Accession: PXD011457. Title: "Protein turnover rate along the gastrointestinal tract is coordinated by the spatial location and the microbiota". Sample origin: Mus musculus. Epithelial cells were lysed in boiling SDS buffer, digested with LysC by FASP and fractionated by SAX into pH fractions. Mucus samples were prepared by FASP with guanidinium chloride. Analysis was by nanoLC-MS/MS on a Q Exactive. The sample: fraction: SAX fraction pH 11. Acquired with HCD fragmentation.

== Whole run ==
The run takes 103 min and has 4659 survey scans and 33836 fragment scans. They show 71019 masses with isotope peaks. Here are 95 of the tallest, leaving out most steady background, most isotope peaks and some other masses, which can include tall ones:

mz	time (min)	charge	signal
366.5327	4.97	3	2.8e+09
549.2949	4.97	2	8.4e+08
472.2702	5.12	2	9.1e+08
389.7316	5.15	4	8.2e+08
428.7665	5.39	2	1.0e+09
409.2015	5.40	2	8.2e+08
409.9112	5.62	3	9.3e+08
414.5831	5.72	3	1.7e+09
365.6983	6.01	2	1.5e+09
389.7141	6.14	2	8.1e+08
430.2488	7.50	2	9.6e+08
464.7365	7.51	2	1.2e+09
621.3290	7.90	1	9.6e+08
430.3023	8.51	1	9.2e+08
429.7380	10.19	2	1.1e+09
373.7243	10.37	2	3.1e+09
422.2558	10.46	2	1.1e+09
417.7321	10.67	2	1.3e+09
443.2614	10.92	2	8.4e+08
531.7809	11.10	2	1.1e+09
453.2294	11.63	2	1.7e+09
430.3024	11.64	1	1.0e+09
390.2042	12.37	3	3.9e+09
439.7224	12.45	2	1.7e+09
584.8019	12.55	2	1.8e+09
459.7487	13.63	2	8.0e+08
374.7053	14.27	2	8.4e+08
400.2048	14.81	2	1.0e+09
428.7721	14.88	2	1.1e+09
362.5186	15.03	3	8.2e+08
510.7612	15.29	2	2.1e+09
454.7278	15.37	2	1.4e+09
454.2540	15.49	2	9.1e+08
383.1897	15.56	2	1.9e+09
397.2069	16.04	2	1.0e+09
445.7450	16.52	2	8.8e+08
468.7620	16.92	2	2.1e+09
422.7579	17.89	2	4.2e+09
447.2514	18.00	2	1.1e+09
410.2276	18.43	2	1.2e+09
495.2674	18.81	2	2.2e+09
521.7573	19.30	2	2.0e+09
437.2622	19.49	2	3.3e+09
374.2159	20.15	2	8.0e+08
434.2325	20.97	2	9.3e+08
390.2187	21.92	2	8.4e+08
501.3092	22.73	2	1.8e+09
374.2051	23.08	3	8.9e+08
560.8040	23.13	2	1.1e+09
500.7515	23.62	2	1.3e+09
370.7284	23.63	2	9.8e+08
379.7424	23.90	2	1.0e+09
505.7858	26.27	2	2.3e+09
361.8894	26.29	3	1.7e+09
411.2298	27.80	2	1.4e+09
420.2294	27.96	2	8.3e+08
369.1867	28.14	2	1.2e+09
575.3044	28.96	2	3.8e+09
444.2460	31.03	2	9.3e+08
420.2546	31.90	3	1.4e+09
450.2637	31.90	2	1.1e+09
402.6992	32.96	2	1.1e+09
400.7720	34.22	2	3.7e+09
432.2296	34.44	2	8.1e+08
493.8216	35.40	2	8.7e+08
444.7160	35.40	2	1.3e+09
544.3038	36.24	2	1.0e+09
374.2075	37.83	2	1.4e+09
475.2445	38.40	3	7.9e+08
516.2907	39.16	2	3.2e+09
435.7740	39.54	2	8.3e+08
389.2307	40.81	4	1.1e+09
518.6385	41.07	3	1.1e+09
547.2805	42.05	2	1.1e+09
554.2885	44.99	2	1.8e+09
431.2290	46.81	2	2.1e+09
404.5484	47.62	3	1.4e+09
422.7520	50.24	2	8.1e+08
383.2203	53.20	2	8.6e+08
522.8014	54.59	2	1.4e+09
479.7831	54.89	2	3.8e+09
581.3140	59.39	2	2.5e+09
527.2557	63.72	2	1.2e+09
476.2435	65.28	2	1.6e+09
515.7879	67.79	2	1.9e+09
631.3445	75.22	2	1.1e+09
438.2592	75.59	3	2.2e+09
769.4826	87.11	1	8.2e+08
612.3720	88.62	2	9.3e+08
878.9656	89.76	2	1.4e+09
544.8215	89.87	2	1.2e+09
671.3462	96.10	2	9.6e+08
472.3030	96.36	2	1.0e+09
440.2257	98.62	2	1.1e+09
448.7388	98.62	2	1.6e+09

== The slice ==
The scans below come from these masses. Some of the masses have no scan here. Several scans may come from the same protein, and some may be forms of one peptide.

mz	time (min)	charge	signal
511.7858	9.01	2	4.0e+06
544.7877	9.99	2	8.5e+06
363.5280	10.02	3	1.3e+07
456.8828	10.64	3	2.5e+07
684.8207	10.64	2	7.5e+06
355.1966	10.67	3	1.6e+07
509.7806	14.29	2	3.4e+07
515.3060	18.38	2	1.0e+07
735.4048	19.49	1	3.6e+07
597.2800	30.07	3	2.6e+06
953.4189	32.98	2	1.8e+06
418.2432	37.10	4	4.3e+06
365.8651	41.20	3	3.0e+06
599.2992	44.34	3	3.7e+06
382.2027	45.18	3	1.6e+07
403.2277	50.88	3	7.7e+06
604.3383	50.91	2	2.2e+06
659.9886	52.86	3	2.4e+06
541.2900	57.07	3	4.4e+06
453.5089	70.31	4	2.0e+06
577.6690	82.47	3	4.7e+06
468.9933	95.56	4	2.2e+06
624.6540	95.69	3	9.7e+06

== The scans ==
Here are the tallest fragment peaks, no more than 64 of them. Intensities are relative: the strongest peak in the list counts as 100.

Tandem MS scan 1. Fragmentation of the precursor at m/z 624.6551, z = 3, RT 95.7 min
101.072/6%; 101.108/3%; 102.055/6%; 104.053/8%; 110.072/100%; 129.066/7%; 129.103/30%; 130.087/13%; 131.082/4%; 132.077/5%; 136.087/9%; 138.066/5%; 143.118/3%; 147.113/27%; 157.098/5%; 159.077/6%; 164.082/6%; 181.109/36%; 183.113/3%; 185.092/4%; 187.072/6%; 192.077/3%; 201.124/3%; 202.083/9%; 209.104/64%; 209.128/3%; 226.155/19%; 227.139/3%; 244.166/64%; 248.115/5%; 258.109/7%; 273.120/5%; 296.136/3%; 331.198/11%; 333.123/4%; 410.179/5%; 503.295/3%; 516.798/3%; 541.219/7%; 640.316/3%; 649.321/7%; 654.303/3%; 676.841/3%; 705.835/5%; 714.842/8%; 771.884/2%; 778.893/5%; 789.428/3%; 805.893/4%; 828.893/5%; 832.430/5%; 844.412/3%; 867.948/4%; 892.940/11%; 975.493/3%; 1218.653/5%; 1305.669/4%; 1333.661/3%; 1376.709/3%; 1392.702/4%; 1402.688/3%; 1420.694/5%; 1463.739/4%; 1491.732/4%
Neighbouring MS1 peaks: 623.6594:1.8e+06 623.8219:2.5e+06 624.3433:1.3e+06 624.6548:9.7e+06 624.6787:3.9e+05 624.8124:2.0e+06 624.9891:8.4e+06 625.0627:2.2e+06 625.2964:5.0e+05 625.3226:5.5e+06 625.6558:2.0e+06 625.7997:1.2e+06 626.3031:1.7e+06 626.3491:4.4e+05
Fragment ions:
ion	m/z
y1 +K	147.113
y2 +P	244.166
y3 +S	331.198
y9++	516.798
y11 +GE	1218.653
y15++	832.430
y16++ +A	867.948
b2 +HA	209.104
b3 +S	296.136
b4 +N	410.179
b5 +M	541.219
b6 +L	654.303
b12++	649.321
b13++ +M	714.842
y1-H2O	129.103
y1-NH3	130.087
y2-H2O	226.155
y2-NH3	227.139
y3-H2O++	157.098
b12-H2O++	640.316
b13-H2O++	705.835
b15-H2O++	805.893
a2	181.109
int(AS-CO)	131.082
int(AS)	159.077
int(LS-H2O)	183.113
int(SP)	185.092
int(GE)	187.072
int(LS)	201.124
int(SN)	202.083
int(ASN)	273.120
int(SNM)	333.123
immonium K	101.108
immonium E	102.055
immonium M	104.053
immonium H	110.072
Top hit: HASNMLGELRTSMLSPK, near certain

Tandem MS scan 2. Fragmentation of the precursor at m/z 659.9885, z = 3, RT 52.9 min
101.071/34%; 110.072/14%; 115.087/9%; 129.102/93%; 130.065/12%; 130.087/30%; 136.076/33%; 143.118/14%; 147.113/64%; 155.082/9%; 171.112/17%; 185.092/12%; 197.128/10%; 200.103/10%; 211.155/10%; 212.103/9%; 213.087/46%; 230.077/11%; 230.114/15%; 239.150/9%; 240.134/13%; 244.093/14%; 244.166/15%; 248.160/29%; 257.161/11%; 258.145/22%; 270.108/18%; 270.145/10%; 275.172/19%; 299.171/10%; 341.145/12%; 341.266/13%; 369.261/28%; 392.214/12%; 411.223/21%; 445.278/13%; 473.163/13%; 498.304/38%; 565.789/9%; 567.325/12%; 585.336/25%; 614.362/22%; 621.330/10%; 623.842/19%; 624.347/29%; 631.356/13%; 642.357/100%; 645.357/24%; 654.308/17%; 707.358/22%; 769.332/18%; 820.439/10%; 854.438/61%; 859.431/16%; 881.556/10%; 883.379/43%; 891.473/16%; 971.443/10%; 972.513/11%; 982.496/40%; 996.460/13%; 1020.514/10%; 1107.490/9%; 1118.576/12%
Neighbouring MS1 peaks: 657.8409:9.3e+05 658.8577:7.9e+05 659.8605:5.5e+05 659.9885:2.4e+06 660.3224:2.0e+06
Fragment ions:
ion	m/z
y1 +K	147.113
y2 +T	248.160
y3 +Y	411.223
y5 +NE	654.308
y6 +D	769.332
y7 +N	883.379
y8 +L	996.460
b3 +RVI	369.261
b4 +E	498.304
b5 +S	585.336
b6 +G	642.357
b8 +PD	854.438
b9 +Q	982.496
y1-H2O	129.102
y1-NH3	130.087
y9-NH3	1107.490
b2-NH3	239.150
b5-H2O	567.325
b6-H2O	624.347
a3	341.266
a6	614.362
int(GP)	155.082
int(PD-CO)	185.092
int(PD)	213.087
int(ND)	230.077
int(DQ)	244.093
int(GPD)	270.108
int(PDQ)	341.145
int(NDNE)	473.163
immonium Q	101.071
immonium Y	136.076
Top hit: RVIESGPDQLNDNEYTK, near certain

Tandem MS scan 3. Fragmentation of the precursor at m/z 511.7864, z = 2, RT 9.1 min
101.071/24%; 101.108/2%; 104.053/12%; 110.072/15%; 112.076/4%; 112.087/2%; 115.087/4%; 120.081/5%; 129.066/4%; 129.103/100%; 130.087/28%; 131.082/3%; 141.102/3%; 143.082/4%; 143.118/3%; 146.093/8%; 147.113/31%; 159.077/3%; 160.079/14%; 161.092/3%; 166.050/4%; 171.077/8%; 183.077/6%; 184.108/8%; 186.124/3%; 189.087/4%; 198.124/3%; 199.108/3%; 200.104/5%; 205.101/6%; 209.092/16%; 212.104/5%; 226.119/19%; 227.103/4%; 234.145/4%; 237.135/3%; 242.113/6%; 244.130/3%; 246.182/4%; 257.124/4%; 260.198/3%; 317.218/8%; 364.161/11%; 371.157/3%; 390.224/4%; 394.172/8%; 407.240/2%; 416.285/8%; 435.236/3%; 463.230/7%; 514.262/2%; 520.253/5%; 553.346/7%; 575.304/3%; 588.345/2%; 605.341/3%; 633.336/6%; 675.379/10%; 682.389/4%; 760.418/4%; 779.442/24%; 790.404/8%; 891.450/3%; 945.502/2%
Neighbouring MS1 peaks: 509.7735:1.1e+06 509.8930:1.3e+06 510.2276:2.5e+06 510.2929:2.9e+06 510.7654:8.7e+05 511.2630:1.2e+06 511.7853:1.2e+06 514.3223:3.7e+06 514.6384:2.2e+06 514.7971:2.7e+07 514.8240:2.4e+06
Fragment ions:
ion	m/z
y1 +K	147.113
y2 +L	260.198
y3 +G	317.218
y4 +V	416.285
y5 +H	553.346
y6 +E	682.389
y7 +P	779.442
y7++	390.224
b2 +DK	244.130
y1-H2O	129.103
y1-NH3	130.087
b2-H2O	226.119
b2-NH3	227.103
int(PEH)	364.161
int(HVGL)	407.240
int(PEHV)	463.230
int(PEHVG)	520.253
int(PEHVGL)	633.336
immonium K	101.108
immonium H	110.072
Top hit: DKPEHVGLK, near certain

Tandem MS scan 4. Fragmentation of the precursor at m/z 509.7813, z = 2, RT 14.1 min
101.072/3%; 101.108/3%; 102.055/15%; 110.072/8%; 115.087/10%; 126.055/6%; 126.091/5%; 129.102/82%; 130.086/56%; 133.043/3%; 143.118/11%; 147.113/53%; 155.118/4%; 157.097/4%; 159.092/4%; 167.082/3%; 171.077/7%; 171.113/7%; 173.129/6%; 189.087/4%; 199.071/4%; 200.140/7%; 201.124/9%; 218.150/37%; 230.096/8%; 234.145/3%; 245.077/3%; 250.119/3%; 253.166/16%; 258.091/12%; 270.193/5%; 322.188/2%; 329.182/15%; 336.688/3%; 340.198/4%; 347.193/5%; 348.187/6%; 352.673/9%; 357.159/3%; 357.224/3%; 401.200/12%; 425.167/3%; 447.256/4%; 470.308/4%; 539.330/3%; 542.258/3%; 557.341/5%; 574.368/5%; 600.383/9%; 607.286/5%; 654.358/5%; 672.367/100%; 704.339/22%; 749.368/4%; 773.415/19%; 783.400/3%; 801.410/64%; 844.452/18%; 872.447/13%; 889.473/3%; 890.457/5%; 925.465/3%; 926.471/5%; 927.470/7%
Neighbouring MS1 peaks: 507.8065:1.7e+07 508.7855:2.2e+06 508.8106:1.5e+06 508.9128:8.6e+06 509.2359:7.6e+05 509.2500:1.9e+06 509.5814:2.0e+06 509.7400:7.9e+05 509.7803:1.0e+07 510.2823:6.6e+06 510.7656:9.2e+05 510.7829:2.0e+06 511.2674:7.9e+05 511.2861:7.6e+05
Fragment ions:
ion	m/z
y1 +K	147.113
y2 +A	218.150
y3 +E	347.193
y7	749.368
b2 +IR	270.193
b3 +S	357.224
b4 +L	470.308
b5 +S	557.341
b6 +D	672.367
b6++	336.688
b7 +E	801.410
b8 +A	872.447
y1-H2O	129.102
y1-NH3	130.086
y2-H2O	200.140
y2-NH3	201.124
y3-H2O	329.182
b2-NH3	253.166
b3-NH3	340.198
b5-H2O	539.330
b6-H2O	654.358
b7-H2O	783.400
a7	773.415
a8	844.452
int(DE)	245.077
immonium K	101.108
immonium E	102.055
Top hit: IRSLSDEAK, near certain

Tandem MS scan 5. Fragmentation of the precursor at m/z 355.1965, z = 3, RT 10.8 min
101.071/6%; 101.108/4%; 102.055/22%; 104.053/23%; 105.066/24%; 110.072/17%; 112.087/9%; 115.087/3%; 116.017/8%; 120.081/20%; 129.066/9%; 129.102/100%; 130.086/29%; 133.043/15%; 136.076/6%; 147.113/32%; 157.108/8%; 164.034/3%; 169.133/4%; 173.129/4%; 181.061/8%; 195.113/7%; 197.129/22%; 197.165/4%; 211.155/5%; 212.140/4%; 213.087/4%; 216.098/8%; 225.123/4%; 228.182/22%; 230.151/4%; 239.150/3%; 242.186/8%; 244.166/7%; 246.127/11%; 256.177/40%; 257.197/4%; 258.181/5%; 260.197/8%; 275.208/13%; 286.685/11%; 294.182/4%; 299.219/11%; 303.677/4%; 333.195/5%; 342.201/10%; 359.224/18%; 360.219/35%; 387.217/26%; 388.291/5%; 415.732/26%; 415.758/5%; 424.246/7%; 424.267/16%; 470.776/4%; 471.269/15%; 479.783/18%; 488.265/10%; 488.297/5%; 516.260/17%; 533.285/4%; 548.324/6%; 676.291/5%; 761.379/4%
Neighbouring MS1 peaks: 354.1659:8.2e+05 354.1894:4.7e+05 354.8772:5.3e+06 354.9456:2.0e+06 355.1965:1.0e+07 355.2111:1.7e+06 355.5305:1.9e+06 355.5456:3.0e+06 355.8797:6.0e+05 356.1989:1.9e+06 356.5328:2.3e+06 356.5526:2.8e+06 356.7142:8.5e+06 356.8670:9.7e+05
Fragment ions:
ion	m/z
y1 +K	147.113
y2 +K	275.208
y3 +L	388.291
y4 +C[Carbamidomethyl]	548.324
b2 +RV	256.177
b3 +M	387.217
b4 +E	516.260
b5 +C[Carbamidomethyl]	676.291
y1-H2O	129.102
y1-NH3	130.086
y2-H2O	257.197
y2-NH3	258.181
b2-NH3	239.150
b2-NH3++	120.081
a2	228.182
a3	359.224
a4	488.265
immonium K	101.108
immonium E	102.055
immonium M	104.053
immonium R-NH3	112.087
immonium C(cam)	133.043
Top hit: RVMEC[Carbamidomethyl]LKK, near certain

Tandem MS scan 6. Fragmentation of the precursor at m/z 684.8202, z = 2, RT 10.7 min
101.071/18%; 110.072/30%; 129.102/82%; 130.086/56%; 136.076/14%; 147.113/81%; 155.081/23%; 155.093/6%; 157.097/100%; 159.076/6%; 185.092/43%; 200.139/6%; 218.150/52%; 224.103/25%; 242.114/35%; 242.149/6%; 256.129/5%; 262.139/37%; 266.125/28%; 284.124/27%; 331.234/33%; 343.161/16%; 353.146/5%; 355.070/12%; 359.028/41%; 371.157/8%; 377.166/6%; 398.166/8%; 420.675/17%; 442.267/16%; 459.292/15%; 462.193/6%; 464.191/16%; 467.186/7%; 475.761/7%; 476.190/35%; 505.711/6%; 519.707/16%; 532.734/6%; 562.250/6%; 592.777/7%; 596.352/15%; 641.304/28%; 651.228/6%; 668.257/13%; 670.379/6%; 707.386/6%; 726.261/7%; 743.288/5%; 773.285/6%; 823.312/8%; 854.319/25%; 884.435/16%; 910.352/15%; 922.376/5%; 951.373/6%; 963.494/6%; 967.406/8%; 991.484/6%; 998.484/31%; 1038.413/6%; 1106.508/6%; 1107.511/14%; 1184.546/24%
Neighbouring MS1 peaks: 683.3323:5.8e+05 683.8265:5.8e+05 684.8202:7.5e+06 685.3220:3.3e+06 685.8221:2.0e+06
Fragment ions:
ion	m/z
y1 +K	147.113
y2 +A	218.150
y3 +L	331.234
y4 +Q	459.292
y5 +H	596.352
y7 +C[Carbamidomethyl]Q	884.435
y8 +N	998.484
y10 +GE	1184.546
y10++	592.777
y11++ +P	641.304
b2 +SP	185.092
b3 +G	242.114
b4 +E	371.157
b7 +NC[Carbamidomethyl]Q	773.285
b8 +H	910.352
b9 +Q	1038.413
b9++	519.707
y1-H2O	129.102
y1-NH3	130.086
y2-H2O	200.139
y4-NH3	442.267
y6-NH3	707.386
b3-H2O	224.103
b4-H2O	353.146
b5-H2O	467.186
a2	157.097
a4	343.161
int(PG)	155.081
int(QL)	242.149
int(QH)	266.125
int(PGE)	284.124
int(PGEN)	398.166
immonium Q	101.071
immonium H	110.072
Top hit: SPGENC[Carbamidomethyl]QHQLAK, near certain

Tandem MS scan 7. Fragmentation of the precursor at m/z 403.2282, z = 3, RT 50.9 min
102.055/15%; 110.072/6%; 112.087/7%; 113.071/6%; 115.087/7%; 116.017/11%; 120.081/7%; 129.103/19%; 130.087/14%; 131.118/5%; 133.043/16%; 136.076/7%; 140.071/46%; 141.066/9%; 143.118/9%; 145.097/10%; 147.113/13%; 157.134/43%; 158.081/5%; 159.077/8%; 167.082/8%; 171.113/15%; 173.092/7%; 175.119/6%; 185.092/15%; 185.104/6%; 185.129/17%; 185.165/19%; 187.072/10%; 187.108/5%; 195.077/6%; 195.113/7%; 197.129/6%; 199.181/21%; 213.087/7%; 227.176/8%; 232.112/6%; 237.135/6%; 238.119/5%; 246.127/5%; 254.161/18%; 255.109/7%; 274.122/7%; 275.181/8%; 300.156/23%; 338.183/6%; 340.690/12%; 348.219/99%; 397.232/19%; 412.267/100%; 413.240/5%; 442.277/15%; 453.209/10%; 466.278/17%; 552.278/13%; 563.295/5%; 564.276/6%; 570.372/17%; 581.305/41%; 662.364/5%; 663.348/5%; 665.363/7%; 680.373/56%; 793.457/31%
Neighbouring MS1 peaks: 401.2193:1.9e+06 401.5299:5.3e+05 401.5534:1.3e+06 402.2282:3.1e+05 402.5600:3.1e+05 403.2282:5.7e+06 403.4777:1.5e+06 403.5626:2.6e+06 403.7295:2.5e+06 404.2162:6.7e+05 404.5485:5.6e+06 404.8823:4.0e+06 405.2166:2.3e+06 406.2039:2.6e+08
Fragment ions:
ion	m/z
y1 +K	147.113
y3 +RY	466.278
y4 +D	581.305
y5 +V	680.373
y5++	340.690
y6 +L	793.457
y6++	397.232
y1-H2O	129.103
y1-NH3	130.087
y4-H2O	563.295
y4-NH3	564.276
y5-H2O	662.364
y5-NH3	663.348
b2-H2O	213.087
a1	102.055
immonium R-NH3	112.087
immonium Y	136.076
Top hit: ETALLVDRYK, near certain

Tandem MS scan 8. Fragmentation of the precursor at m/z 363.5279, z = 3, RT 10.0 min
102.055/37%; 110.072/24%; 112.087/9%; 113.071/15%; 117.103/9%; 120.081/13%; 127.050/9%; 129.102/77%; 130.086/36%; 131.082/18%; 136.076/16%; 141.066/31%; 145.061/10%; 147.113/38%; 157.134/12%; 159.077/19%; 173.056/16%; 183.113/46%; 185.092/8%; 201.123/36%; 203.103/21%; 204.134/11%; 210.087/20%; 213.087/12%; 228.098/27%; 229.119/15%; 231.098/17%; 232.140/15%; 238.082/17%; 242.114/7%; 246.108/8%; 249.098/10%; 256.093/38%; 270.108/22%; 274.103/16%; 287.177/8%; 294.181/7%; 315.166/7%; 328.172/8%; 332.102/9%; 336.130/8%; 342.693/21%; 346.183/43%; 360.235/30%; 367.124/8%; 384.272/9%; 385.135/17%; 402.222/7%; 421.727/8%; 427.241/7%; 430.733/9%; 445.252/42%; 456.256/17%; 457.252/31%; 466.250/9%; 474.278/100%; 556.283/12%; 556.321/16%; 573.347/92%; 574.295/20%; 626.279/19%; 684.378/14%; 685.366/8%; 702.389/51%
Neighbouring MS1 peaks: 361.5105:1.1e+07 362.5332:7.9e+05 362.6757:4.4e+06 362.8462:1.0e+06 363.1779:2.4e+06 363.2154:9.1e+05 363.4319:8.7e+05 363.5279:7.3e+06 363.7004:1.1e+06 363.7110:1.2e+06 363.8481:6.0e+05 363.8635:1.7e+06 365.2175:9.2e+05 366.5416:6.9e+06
Fragment ions:
ion	m/z
y1 +K	147.113
y3 +GR	360.235
y4 +N	474.278
y5 +V	573.347
y5++	287.177
y6 +E	702.389
y7++ +T	402.222
y8++ +G	430.733
b2 +LD	229.119
y1-H2O	129.102
y1-NH3	130.086
y4-NH3	457.252
y5-NH3	556.321
y6-H2O	684.378
y6-NH3	685.366
y6-H2O++	342.693
y8-H2O++	421.727
a2	201.123
int(DGT-H2O)	256.093
int(DGT)	274.103
int(NGR)	328.172
int(VNGR)	427.241
immonium E	102.055
immonium R-NH3	112.087
Top hit: LDGTEVNGRK, near certain

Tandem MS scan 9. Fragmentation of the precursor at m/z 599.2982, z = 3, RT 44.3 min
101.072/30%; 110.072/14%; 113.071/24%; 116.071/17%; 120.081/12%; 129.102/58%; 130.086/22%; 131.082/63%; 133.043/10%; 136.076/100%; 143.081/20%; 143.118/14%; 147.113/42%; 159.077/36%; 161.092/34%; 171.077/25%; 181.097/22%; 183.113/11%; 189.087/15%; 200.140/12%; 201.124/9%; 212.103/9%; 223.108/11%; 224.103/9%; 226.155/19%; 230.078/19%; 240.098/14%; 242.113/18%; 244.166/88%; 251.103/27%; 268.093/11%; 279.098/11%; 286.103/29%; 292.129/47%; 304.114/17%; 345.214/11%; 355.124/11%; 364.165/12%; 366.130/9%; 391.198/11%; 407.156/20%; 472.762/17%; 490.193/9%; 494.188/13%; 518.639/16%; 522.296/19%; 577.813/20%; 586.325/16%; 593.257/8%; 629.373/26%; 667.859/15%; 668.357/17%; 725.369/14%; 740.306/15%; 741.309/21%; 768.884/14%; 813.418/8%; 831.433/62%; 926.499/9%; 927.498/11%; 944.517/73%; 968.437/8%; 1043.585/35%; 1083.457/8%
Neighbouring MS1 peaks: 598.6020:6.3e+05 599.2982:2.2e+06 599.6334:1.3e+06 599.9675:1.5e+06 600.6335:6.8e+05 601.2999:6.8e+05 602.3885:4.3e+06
Fragment ions:
ion	m/z
y1 +K	147.113
y2 +P	244.166
y3 +T	345.214
y5 +RQ	629.373
y7 +SD	831.433
y8 +I	944.517
y8++	472.762
y9 +V	1043.585
y9++	522.296
y10++ +Q	586.325
y11++ +Y	667.859
y12++ +D	725.369
y13++ +S	768.884
b2 +AS	159.077
y1-H2O	129.102
y1-NH3	130.086
y2-H2O	226.155
y7-H2O	813.418
y8-H2O	926.499
y8-NH3	927.498
y10-NH3++	577.813
b3-H2O	242.113
a2	131.082
int(ST-CO)	161.092
int(ST-H2O)	171.077
int(IS-H2O)	183.113
int(ST)	189.087
int(IS)	201.124
int(DY-CO)	251.103
int(DY)	279.098
int(TSD-H2O)	286.103
int(YQ)	292.129
int(TSD)	304.114
int(SDY)	366.130
int(YQV)	391.198
int(DYQ)	407.156
int(SDYQ)	494.188
immonium Q	101.072
immonium Y	136.076
y11++ isotope	668.357
Top hit: ASTSDYQVISDRQTPK, near certain

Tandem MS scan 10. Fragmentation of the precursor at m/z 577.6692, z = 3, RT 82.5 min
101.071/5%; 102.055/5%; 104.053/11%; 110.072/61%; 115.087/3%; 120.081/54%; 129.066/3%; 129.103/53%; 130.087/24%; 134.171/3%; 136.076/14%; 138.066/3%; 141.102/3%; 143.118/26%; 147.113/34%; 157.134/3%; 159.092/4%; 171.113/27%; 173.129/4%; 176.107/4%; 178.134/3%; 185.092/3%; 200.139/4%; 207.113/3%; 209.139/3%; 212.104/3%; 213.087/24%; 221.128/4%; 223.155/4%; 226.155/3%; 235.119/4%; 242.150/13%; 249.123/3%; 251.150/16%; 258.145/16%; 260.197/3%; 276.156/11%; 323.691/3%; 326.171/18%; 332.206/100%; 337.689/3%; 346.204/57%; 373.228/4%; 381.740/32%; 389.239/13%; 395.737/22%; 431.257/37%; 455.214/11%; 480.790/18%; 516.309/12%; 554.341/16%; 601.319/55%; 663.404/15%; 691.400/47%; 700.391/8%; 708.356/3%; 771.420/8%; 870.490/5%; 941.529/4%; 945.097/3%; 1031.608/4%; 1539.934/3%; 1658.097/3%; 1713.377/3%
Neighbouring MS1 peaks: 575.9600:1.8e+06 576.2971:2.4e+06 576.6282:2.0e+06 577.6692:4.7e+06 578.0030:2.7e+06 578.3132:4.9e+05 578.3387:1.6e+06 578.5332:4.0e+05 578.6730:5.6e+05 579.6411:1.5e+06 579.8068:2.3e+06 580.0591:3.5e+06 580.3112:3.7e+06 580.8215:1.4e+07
Fragment ions:
ion	m/z
y1 +K	147.113
y2 +E	276.156
y3 +L	389.239
y5 +PD	601.319
y6 +V	700.391
y7 +A	771.420
y8 +V	870.490
y9 +A	941.529
b2 +LG	171.113
b5 +RLN	554.341
b6 +H	691.400
b6++	346.204
b7++ +V	395.737
b8++ +A	431.257
b9++ +V	480.790
b10 +A	1031.608
b10++	516.309
y1-H2O	129.103
y1-NH3	130.087
y2-H2O	258.145
b6-NH3++	337.689
a2	143.118
a6	663.404
int(PD-CO)	185.092
int(PD)	213.087
int(AVA)	242.150
int(PDL)	326.171
int(PDLE)	455.214
immonium E	102.055
immonium H	110.072
Top hit: LGRLNHVAVAVPDLEK, near certain

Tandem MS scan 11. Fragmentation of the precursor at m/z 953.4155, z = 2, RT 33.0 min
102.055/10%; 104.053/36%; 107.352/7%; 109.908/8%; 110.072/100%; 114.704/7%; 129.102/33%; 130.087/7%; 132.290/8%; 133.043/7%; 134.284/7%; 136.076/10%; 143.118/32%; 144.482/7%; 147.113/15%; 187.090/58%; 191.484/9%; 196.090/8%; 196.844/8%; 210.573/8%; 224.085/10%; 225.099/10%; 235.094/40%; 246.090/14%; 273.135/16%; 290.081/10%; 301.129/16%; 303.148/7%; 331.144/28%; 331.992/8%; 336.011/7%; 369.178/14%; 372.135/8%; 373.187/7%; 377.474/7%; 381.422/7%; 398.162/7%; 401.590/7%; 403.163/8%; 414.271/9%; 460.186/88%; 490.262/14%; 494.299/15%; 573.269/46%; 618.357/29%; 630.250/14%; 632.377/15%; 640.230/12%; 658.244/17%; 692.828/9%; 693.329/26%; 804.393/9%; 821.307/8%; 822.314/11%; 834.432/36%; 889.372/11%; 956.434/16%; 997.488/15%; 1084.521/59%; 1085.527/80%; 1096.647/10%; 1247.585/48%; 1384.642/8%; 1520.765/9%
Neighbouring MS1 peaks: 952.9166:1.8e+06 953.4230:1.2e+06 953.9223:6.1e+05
Fragment ions:
ion	m/z
y1 +K	147.113
y5	618.357
y7 +SE	834.432
y8 +Y	997.488
y9 +S	1084.521
y10 +Y	1247.585
y11 +H	1384.642
y11++	692.828
b6	658.244
b7 +Y	821.307
y1-H2O	129.102
y1-NH3	130.087
b6-H2O	640.230
a2	235.094
a6	630.250
immonium E	102.055
immonium M	104.053
immonium H	110.072
immonium Y	136.076
y11++ isotope	693.329
b7 isotope	822.314
y9 isotope	1085.527
Top hit: MMNGSHYSYSESRVEK as its M+1 isotope, very likely

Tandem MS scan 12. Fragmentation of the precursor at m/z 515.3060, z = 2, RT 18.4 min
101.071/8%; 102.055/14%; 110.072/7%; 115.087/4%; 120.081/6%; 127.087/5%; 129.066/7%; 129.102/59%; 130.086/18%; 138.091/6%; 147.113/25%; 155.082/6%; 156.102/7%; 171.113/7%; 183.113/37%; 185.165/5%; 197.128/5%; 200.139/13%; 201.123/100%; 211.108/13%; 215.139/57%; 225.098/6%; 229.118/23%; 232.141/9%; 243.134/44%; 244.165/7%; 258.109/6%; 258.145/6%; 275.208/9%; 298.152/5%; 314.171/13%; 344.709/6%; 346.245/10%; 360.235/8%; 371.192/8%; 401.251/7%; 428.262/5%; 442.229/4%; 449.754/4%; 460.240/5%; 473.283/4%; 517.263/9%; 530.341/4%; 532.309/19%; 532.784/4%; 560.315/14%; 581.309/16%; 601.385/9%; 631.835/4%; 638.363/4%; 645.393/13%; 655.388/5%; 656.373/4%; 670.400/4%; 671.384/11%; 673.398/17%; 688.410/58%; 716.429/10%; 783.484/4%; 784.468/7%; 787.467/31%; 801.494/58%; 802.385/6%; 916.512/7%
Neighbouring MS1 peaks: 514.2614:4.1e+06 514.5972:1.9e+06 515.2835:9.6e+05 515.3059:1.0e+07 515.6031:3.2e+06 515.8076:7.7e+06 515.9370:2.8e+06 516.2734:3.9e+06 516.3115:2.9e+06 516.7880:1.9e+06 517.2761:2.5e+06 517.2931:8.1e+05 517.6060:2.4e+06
Fragment ions:
ion	m/z
y1 +K	147.113
y4 +RVQ	530.341
y6 +SA	688.410
y6++	344.709
y7 +L	801.494
y7++	401.251
b2 +EV	229.118
b6	656.373
y1-H2O	129.102
y1-NH3	130.086
y2-NH3	258.145
y6-H2O	670.400
y6-NH3	671.384
y7-H2O	783.484
y7-NH3	784.468
b2-H2O	211.108
b6-H2O	638.363
a1	102.055
a2	201.123
int(LSAR)	428.262
immonium Q	101.071
Top hit: EVLSARVQK, near certain

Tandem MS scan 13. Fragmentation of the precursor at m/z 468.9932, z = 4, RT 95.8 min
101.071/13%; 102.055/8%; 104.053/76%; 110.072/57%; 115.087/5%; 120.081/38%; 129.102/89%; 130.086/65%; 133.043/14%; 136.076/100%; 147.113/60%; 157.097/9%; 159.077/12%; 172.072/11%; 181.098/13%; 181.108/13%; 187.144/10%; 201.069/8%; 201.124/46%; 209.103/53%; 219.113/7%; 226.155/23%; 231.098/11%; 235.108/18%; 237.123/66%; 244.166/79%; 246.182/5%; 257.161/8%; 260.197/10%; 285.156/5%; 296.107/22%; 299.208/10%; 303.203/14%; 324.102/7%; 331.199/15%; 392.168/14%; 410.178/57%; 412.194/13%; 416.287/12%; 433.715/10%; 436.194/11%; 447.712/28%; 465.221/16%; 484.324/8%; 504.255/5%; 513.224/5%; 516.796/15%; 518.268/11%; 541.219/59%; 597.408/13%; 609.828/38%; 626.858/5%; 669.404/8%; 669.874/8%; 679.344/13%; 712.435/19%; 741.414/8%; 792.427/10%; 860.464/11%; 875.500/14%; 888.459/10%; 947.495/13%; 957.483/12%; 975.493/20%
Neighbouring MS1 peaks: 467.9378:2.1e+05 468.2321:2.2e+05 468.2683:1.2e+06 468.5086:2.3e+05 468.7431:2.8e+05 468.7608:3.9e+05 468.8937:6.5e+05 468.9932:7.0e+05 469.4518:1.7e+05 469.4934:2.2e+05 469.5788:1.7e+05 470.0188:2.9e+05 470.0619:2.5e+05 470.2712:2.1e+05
Fragment ions:
ion	m/z
y1 +K	147.113
y2 +P	244.166
y3 +S	331.199
y9++	516.796
y11++ +GE	609.828
b2 +HA	209.103
b4 +SN	410.178
b5 +M	541.219
y1-H2O	129.102
y1-NH3	130.086
y2-H2O	226.155
y3-H2O++	157.097
b4-H2O	392.168
a2	181.108
a5	513.224
int(AS)	159.077
int(LS)	201.124
immonium E	102.055
immonium M	104.053
immonium H	110.072
Top hit: HASNMLGELRTSMLSPK as its M+1 isotope, near certain

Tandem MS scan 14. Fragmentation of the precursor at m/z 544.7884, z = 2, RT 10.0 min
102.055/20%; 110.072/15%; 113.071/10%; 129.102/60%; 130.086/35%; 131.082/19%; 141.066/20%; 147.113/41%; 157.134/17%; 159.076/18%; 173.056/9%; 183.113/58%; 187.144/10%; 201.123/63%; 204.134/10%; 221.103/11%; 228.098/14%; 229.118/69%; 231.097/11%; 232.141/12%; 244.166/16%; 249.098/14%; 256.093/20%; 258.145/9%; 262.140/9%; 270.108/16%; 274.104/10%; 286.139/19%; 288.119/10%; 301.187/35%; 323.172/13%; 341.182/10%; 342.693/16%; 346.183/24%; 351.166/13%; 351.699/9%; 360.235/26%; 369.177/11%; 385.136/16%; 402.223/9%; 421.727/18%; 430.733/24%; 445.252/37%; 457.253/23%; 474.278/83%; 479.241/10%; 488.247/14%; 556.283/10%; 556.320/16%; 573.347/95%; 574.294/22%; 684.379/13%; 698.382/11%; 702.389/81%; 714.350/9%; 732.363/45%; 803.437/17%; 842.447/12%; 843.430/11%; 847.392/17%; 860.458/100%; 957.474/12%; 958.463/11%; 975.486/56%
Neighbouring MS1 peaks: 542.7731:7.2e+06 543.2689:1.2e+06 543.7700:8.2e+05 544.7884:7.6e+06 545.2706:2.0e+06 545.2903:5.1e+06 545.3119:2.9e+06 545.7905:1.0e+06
The same neutral mass as scan 8, at another charge and at about the same time. Shared peaks include scan 8's b2, y1, y3, y4, y5, y6, y7++ and y8++.
Fragment ions:
ion	m/z
y1 +K	147.113
y3 +GR	360.235
y4 +N	474.278
y5 +V	573.347
y6 +E	702.389
y6++	351.699
y7 +T	803.437
y7++	402.223
y8 +G	860.458
y8++	430.733
y9 +D	975.486
y9++	488.247
b2 +LD	229.118
b3 +G	286.139
y1-H2O	129.102
y1-NH3	130.086
y4-NH3	457.253
y5-NH3	556.320
y6-H2O	684.379
y6-H2O++	342.693
y8-H2O	842.447
y8-NH3	843.430
y8-H2O++	421.727
y9-H2O	957.474
y9-NH3	958.463
y9-H2O++	479.241
b4-H2O	369.177
a2	201.123
a3	258.145
int(GT-CO)	131.082
int(GT-H2O)	141.066
int(GT)	159.076
int(DG)	173.056
int(TE)	231.097
int(DGT-H2O)	256.093
int(GTE-H2O)	270.108
int(DGT)	274.104
int(GTE)	288.119
immonium E	102.055
Top hit: LDGTEVNGRK, near certain

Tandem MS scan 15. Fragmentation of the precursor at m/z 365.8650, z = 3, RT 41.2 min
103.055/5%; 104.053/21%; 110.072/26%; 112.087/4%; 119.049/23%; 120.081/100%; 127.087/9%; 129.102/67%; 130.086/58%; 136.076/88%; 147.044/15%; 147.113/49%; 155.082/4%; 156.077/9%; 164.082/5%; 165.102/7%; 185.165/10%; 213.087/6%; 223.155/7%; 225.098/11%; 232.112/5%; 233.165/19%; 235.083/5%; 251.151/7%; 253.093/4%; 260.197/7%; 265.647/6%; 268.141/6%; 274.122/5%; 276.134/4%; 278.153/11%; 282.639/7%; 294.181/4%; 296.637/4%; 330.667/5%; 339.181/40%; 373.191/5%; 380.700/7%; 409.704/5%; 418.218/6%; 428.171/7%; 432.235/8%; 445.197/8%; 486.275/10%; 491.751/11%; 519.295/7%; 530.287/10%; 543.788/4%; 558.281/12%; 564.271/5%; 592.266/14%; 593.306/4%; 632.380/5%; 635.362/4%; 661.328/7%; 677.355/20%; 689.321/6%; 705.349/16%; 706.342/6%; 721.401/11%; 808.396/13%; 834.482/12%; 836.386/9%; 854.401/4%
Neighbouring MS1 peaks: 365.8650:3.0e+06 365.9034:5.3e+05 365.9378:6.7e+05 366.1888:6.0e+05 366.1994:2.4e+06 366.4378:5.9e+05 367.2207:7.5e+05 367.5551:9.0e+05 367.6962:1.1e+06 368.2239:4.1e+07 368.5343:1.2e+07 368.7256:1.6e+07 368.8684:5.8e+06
Fragment ions:
ion	m/z
y1 +K	147.113
y2 +M	278.153
y4++ +C[Carbamidomethyl]L	276.134
y6++ +QR	418.218
y7++ +F	491.751
b5	705.349
y1-H2O	129.102
y1-NH3	130.086
y6-NH3++	409.704
a2	233.165
a5	677.355
int(FQR)	432.235
int(QRC[Carbamidomethyl])	445.197
int(QRC[Carbamidomethyl]L)	558.281
int(FQRC[Carbamidomethyl])	592.266
immonium M	104.053
immonium R-NH3	112.087
immonium F	120.081
Top hit: LFQRC[Carbamidomethyl]LMK, near certain

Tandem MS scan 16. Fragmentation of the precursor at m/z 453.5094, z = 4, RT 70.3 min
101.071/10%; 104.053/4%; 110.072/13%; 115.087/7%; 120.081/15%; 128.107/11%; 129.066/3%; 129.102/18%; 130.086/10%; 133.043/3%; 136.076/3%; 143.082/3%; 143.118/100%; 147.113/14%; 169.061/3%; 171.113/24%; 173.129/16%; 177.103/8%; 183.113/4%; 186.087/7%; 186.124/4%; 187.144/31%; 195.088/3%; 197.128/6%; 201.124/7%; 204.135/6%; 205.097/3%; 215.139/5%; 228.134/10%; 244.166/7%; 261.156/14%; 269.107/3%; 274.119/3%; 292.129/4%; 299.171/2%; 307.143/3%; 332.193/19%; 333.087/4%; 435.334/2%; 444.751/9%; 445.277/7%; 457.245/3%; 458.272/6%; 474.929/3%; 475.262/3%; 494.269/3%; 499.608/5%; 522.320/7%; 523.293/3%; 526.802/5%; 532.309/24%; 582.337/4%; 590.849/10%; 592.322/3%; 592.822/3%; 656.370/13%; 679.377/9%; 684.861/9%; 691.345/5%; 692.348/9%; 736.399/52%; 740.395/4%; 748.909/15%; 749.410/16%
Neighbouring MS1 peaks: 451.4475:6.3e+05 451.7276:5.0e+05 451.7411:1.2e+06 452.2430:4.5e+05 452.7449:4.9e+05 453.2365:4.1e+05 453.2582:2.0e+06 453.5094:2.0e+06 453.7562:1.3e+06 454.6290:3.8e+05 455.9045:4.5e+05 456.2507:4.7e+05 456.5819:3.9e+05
Fragment ions:
ion	m/z
y1 +K	147.113
y9++	522.320
y10++ +H	590.849
y11++ +M	656.370
y13++ +GQ	748.909
y13+++	499.608
b2 +VT	201.124
y1-H2O	129.102
y1-NH3	130.086
y10-NH3++	582.337
y13-NH3++	740.395
b2-H2O	183.113
a2	173.129
immonium Q	101.071
immonium M	104.053
immonium H	110.072
y13++ isotope	749.410
Top hit: VTLGQMHGLLTERRAK as its M+1 isotope, very likely

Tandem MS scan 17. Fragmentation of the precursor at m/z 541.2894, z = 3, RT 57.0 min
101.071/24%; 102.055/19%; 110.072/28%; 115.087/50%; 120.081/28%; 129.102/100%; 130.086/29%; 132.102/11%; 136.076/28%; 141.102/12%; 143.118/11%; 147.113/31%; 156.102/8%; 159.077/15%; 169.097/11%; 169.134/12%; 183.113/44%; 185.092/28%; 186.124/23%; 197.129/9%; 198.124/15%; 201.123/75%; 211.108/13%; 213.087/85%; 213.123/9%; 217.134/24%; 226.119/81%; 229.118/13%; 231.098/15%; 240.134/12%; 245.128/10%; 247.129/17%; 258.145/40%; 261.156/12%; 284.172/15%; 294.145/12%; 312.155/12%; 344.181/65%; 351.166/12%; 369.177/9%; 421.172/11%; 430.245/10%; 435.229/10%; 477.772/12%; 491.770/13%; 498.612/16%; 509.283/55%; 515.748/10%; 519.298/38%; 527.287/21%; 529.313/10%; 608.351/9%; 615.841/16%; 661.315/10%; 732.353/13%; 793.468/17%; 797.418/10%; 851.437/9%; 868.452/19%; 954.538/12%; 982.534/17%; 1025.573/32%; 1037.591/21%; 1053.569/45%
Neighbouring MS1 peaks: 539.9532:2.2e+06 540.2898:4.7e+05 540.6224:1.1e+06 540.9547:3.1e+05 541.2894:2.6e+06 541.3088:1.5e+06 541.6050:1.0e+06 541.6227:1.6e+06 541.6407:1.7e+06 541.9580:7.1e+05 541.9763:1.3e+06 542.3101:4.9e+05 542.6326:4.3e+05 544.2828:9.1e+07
Fragment ions:
ion	m/z
y1 +L	132.102
y2 +D	247.129
y3 +P	344.181
b2 +GK	186.124
b8++	435.229
b9 +L	982.534
b9++	491.770
b10 +A	1053.569
b10++	527.287
y2-H2O	229.118
b2-NH3	169.097
b8-H2O	851.437
a9	954.538
a10	1025.573
immonium Q	101.071
immonium E	102.055
Top hit: GKPRAEETLAPQPDL, near certain

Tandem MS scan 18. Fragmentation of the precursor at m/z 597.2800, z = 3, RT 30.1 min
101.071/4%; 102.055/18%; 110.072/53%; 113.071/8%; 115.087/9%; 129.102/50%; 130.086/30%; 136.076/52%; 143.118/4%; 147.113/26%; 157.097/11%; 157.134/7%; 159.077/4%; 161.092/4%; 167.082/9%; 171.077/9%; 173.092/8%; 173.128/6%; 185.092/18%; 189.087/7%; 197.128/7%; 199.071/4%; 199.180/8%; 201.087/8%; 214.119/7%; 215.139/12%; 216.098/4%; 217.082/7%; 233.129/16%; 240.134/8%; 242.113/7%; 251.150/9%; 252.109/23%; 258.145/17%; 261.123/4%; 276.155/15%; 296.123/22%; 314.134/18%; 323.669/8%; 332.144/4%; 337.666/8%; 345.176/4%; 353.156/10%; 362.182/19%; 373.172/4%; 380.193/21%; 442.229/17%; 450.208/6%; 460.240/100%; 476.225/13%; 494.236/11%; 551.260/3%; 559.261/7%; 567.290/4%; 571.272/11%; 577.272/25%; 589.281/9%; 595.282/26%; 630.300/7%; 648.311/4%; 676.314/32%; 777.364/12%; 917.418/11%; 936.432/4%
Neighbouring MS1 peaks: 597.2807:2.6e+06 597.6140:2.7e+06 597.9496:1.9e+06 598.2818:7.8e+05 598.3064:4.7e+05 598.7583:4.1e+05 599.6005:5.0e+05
Fragment ions:
ion	m/z
y1 +K	147.113
y2 +E	276.155
y4 +PS	460.240
y5 +E	589.281
y6 +S	676.314
y7 +T	777.364
b3 +ELH	380.193
b4 +N	494.236
b5 +T	595.282
y1-H2O	129.102
y1-NH3	130.086
y2-H2O	258.145
y3-H2O	345.176
y3-H2O++	173.092
y4-H2O	442.229
y5-H2O	571.272
y9-H2O	917.418
b3-H2O	362.182
b4-H2O	476.225
b5-H2O	577.272
b6-H2O++	337.666
a1	102.055
a2	215.139
a5	567.290
int(PS-CO)	157.097
int(GT)	159.077
int(TS-CO)	161.092
int(PS-H2O)	167.082
int(TS-H2O)	171.077
int(PS)	185.092
int(TS)	189.087
int(SE-H2O)	199.071
int(NT)	216.098
int(SE)	217.082
int(PY-CO)	233.129
int(LH)	251.150
int(HN)	252.109
int(PY)	261.123
int(SEP-H2O)	296.123
int(SEP)	314.134
int(HNT)	353.156
int(HNTP)	450.208
immonium H	110.072
immonium Y	136.076
Top hit: ELHNTPYGTTSEPSEK, near certain

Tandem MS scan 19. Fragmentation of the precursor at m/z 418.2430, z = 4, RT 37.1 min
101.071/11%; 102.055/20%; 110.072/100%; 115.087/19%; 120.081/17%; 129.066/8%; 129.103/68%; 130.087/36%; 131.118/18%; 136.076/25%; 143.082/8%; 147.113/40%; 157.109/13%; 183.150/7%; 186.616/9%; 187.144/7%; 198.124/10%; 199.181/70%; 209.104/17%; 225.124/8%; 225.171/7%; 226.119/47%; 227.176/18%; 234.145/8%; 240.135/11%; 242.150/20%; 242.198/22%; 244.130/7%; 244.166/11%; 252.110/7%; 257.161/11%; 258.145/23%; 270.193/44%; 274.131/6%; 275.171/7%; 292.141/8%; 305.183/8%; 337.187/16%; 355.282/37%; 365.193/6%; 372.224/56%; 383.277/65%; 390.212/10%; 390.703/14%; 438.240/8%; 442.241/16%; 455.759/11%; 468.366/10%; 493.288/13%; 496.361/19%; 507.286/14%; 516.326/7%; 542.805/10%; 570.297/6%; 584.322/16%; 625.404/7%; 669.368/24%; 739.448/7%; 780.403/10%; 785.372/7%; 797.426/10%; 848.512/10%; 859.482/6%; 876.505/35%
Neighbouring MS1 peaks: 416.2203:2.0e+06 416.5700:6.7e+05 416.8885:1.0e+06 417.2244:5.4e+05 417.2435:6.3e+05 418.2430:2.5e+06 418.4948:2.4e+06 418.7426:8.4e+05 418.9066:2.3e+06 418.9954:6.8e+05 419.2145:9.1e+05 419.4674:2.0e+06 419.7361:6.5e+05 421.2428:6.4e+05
Fragment ions:
ion	m/z
y1 +K	147.113
y2 +Q	275.171
y3 +P	372.224
y3++	186.616
b2 +RL	270.193
b3 +I	383.277
b4 +L	496.361
b5 +E	625.404
b6 +N	739.448
b7 +H	876.505
b8++ +H	507.286
b9++ +A	542.805
y1-H2O	129.103
y1-NH3	130.087
y2-H2O	257.161
y2-NH3	258.145
b7-NH3	859.482
b10-H2O++	584.322
a2	242.198
a3	355.282
a4	468.366
a7	848.512
int(PQ-CO)	198.124
int(LI-CO)	199.181
int(HA)	209.104
int(PQ)	226.119
int(LI)	227.176
int(NH)	252.110
immonium Q	101.071
immonium E	102.055
immonium H	110.072
Top hit: RLILENHHATIPQK, near certain

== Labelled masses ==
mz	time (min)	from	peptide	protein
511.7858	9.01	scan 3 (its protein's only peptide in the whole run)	DKPEHVGLK	Isca1 (rests on one peptide)
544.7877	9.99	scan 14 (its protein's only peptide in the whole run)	LDGTEVNGRK	Srsf4 (rests on one peptide)
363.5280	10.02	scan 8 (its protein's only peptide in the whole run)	LDGTEVNGRK	Srsf4 (rests on one peptide)
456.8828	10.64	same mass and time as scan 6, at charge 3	SPGENC[Carbamidomethyl]QHQLAK	Ttc38
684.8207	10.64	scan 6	SPGENC[Carbamidomethyl]QHQLAK	Ttc38
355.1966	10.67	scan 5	RVMEC[Carbamidomethyl]LKK	Vps35
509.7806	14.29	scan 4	IRSLSDEAK	Mcee
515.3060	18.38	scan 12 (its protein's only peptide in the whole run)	EVLSARVQK	Mfn2 (rests on one peptide)
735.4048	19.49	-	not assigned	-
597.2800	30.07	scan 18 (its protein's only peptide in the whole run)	ELHNTPYGTTSEPSEK	Kctd5 (rests on one peptide)
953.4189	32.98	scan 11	MMNGSHYSYSESRVEK as its M+1 isotope	Park7
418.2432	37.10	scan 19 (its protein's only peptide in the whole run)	RLILENHHATIPQK	Plekhg3 (rests on one peptide)
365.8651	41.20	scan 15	LFQRC[Carbamidomethyl]LMK	Cstf3
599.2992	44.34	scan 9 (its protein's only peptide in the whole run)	ASTSDYQVISDRQTPK	Nup35 (rests on one peptide)
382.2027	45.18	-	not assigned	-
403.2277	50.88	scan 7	ETALLVDRYK	Cstf3
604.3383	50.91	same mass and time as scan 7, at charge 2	ETALLVDRYK	Cstf3
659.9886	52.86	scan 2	RVIESGPDQLNDNEYTK	Pdp1
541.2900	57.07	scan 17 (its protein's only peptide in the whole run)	GKPRAEETLAPQPDL	Pde3a (rests on one peptide)
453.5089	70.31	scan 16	VTLGQMHGLLTERRAK as its M+1 isotope	Pdp1
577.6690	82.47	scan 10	LGRLNHVAVAVPDLEK	Mcee
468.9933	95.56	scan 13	HASNMLGELRTSMLSPK as its M+1 isotope	Vps35
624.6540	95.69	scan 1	HASNMLGELRTSMLSPK	Vps35

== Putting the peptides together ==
- Scans 1, 5 and 13: 2 peptides of Vacuolar protein sorting-associated protein 35 (Vps35, Q9EQH3). These scans cover residues 45-61 and 695-702 of its 796 residues.
- Scans 2 and 16: 2 peptides of [Pyruvate dehydrogenase [acetyl-transferring]]-phosphatase 1, mitochondrial (Pdp1, Q3UV70). These scans cover residues 367-383 and 453-468 of its 538 residues.
- Scans 4 and 10: 2 peptides of Methylmalonyl-CoA epimerase, mitochondrial (Mcee, Q9D1I5). These scans cover residues 47-62 and 144-152 of its 178 residues.
- Scans 7 and 15: 2 peptides of Cleavage stimulation factor subunit 3 (Cstf3, Q99LI7). These scans cover residues 87-94 and 520-529 of its 717 residues.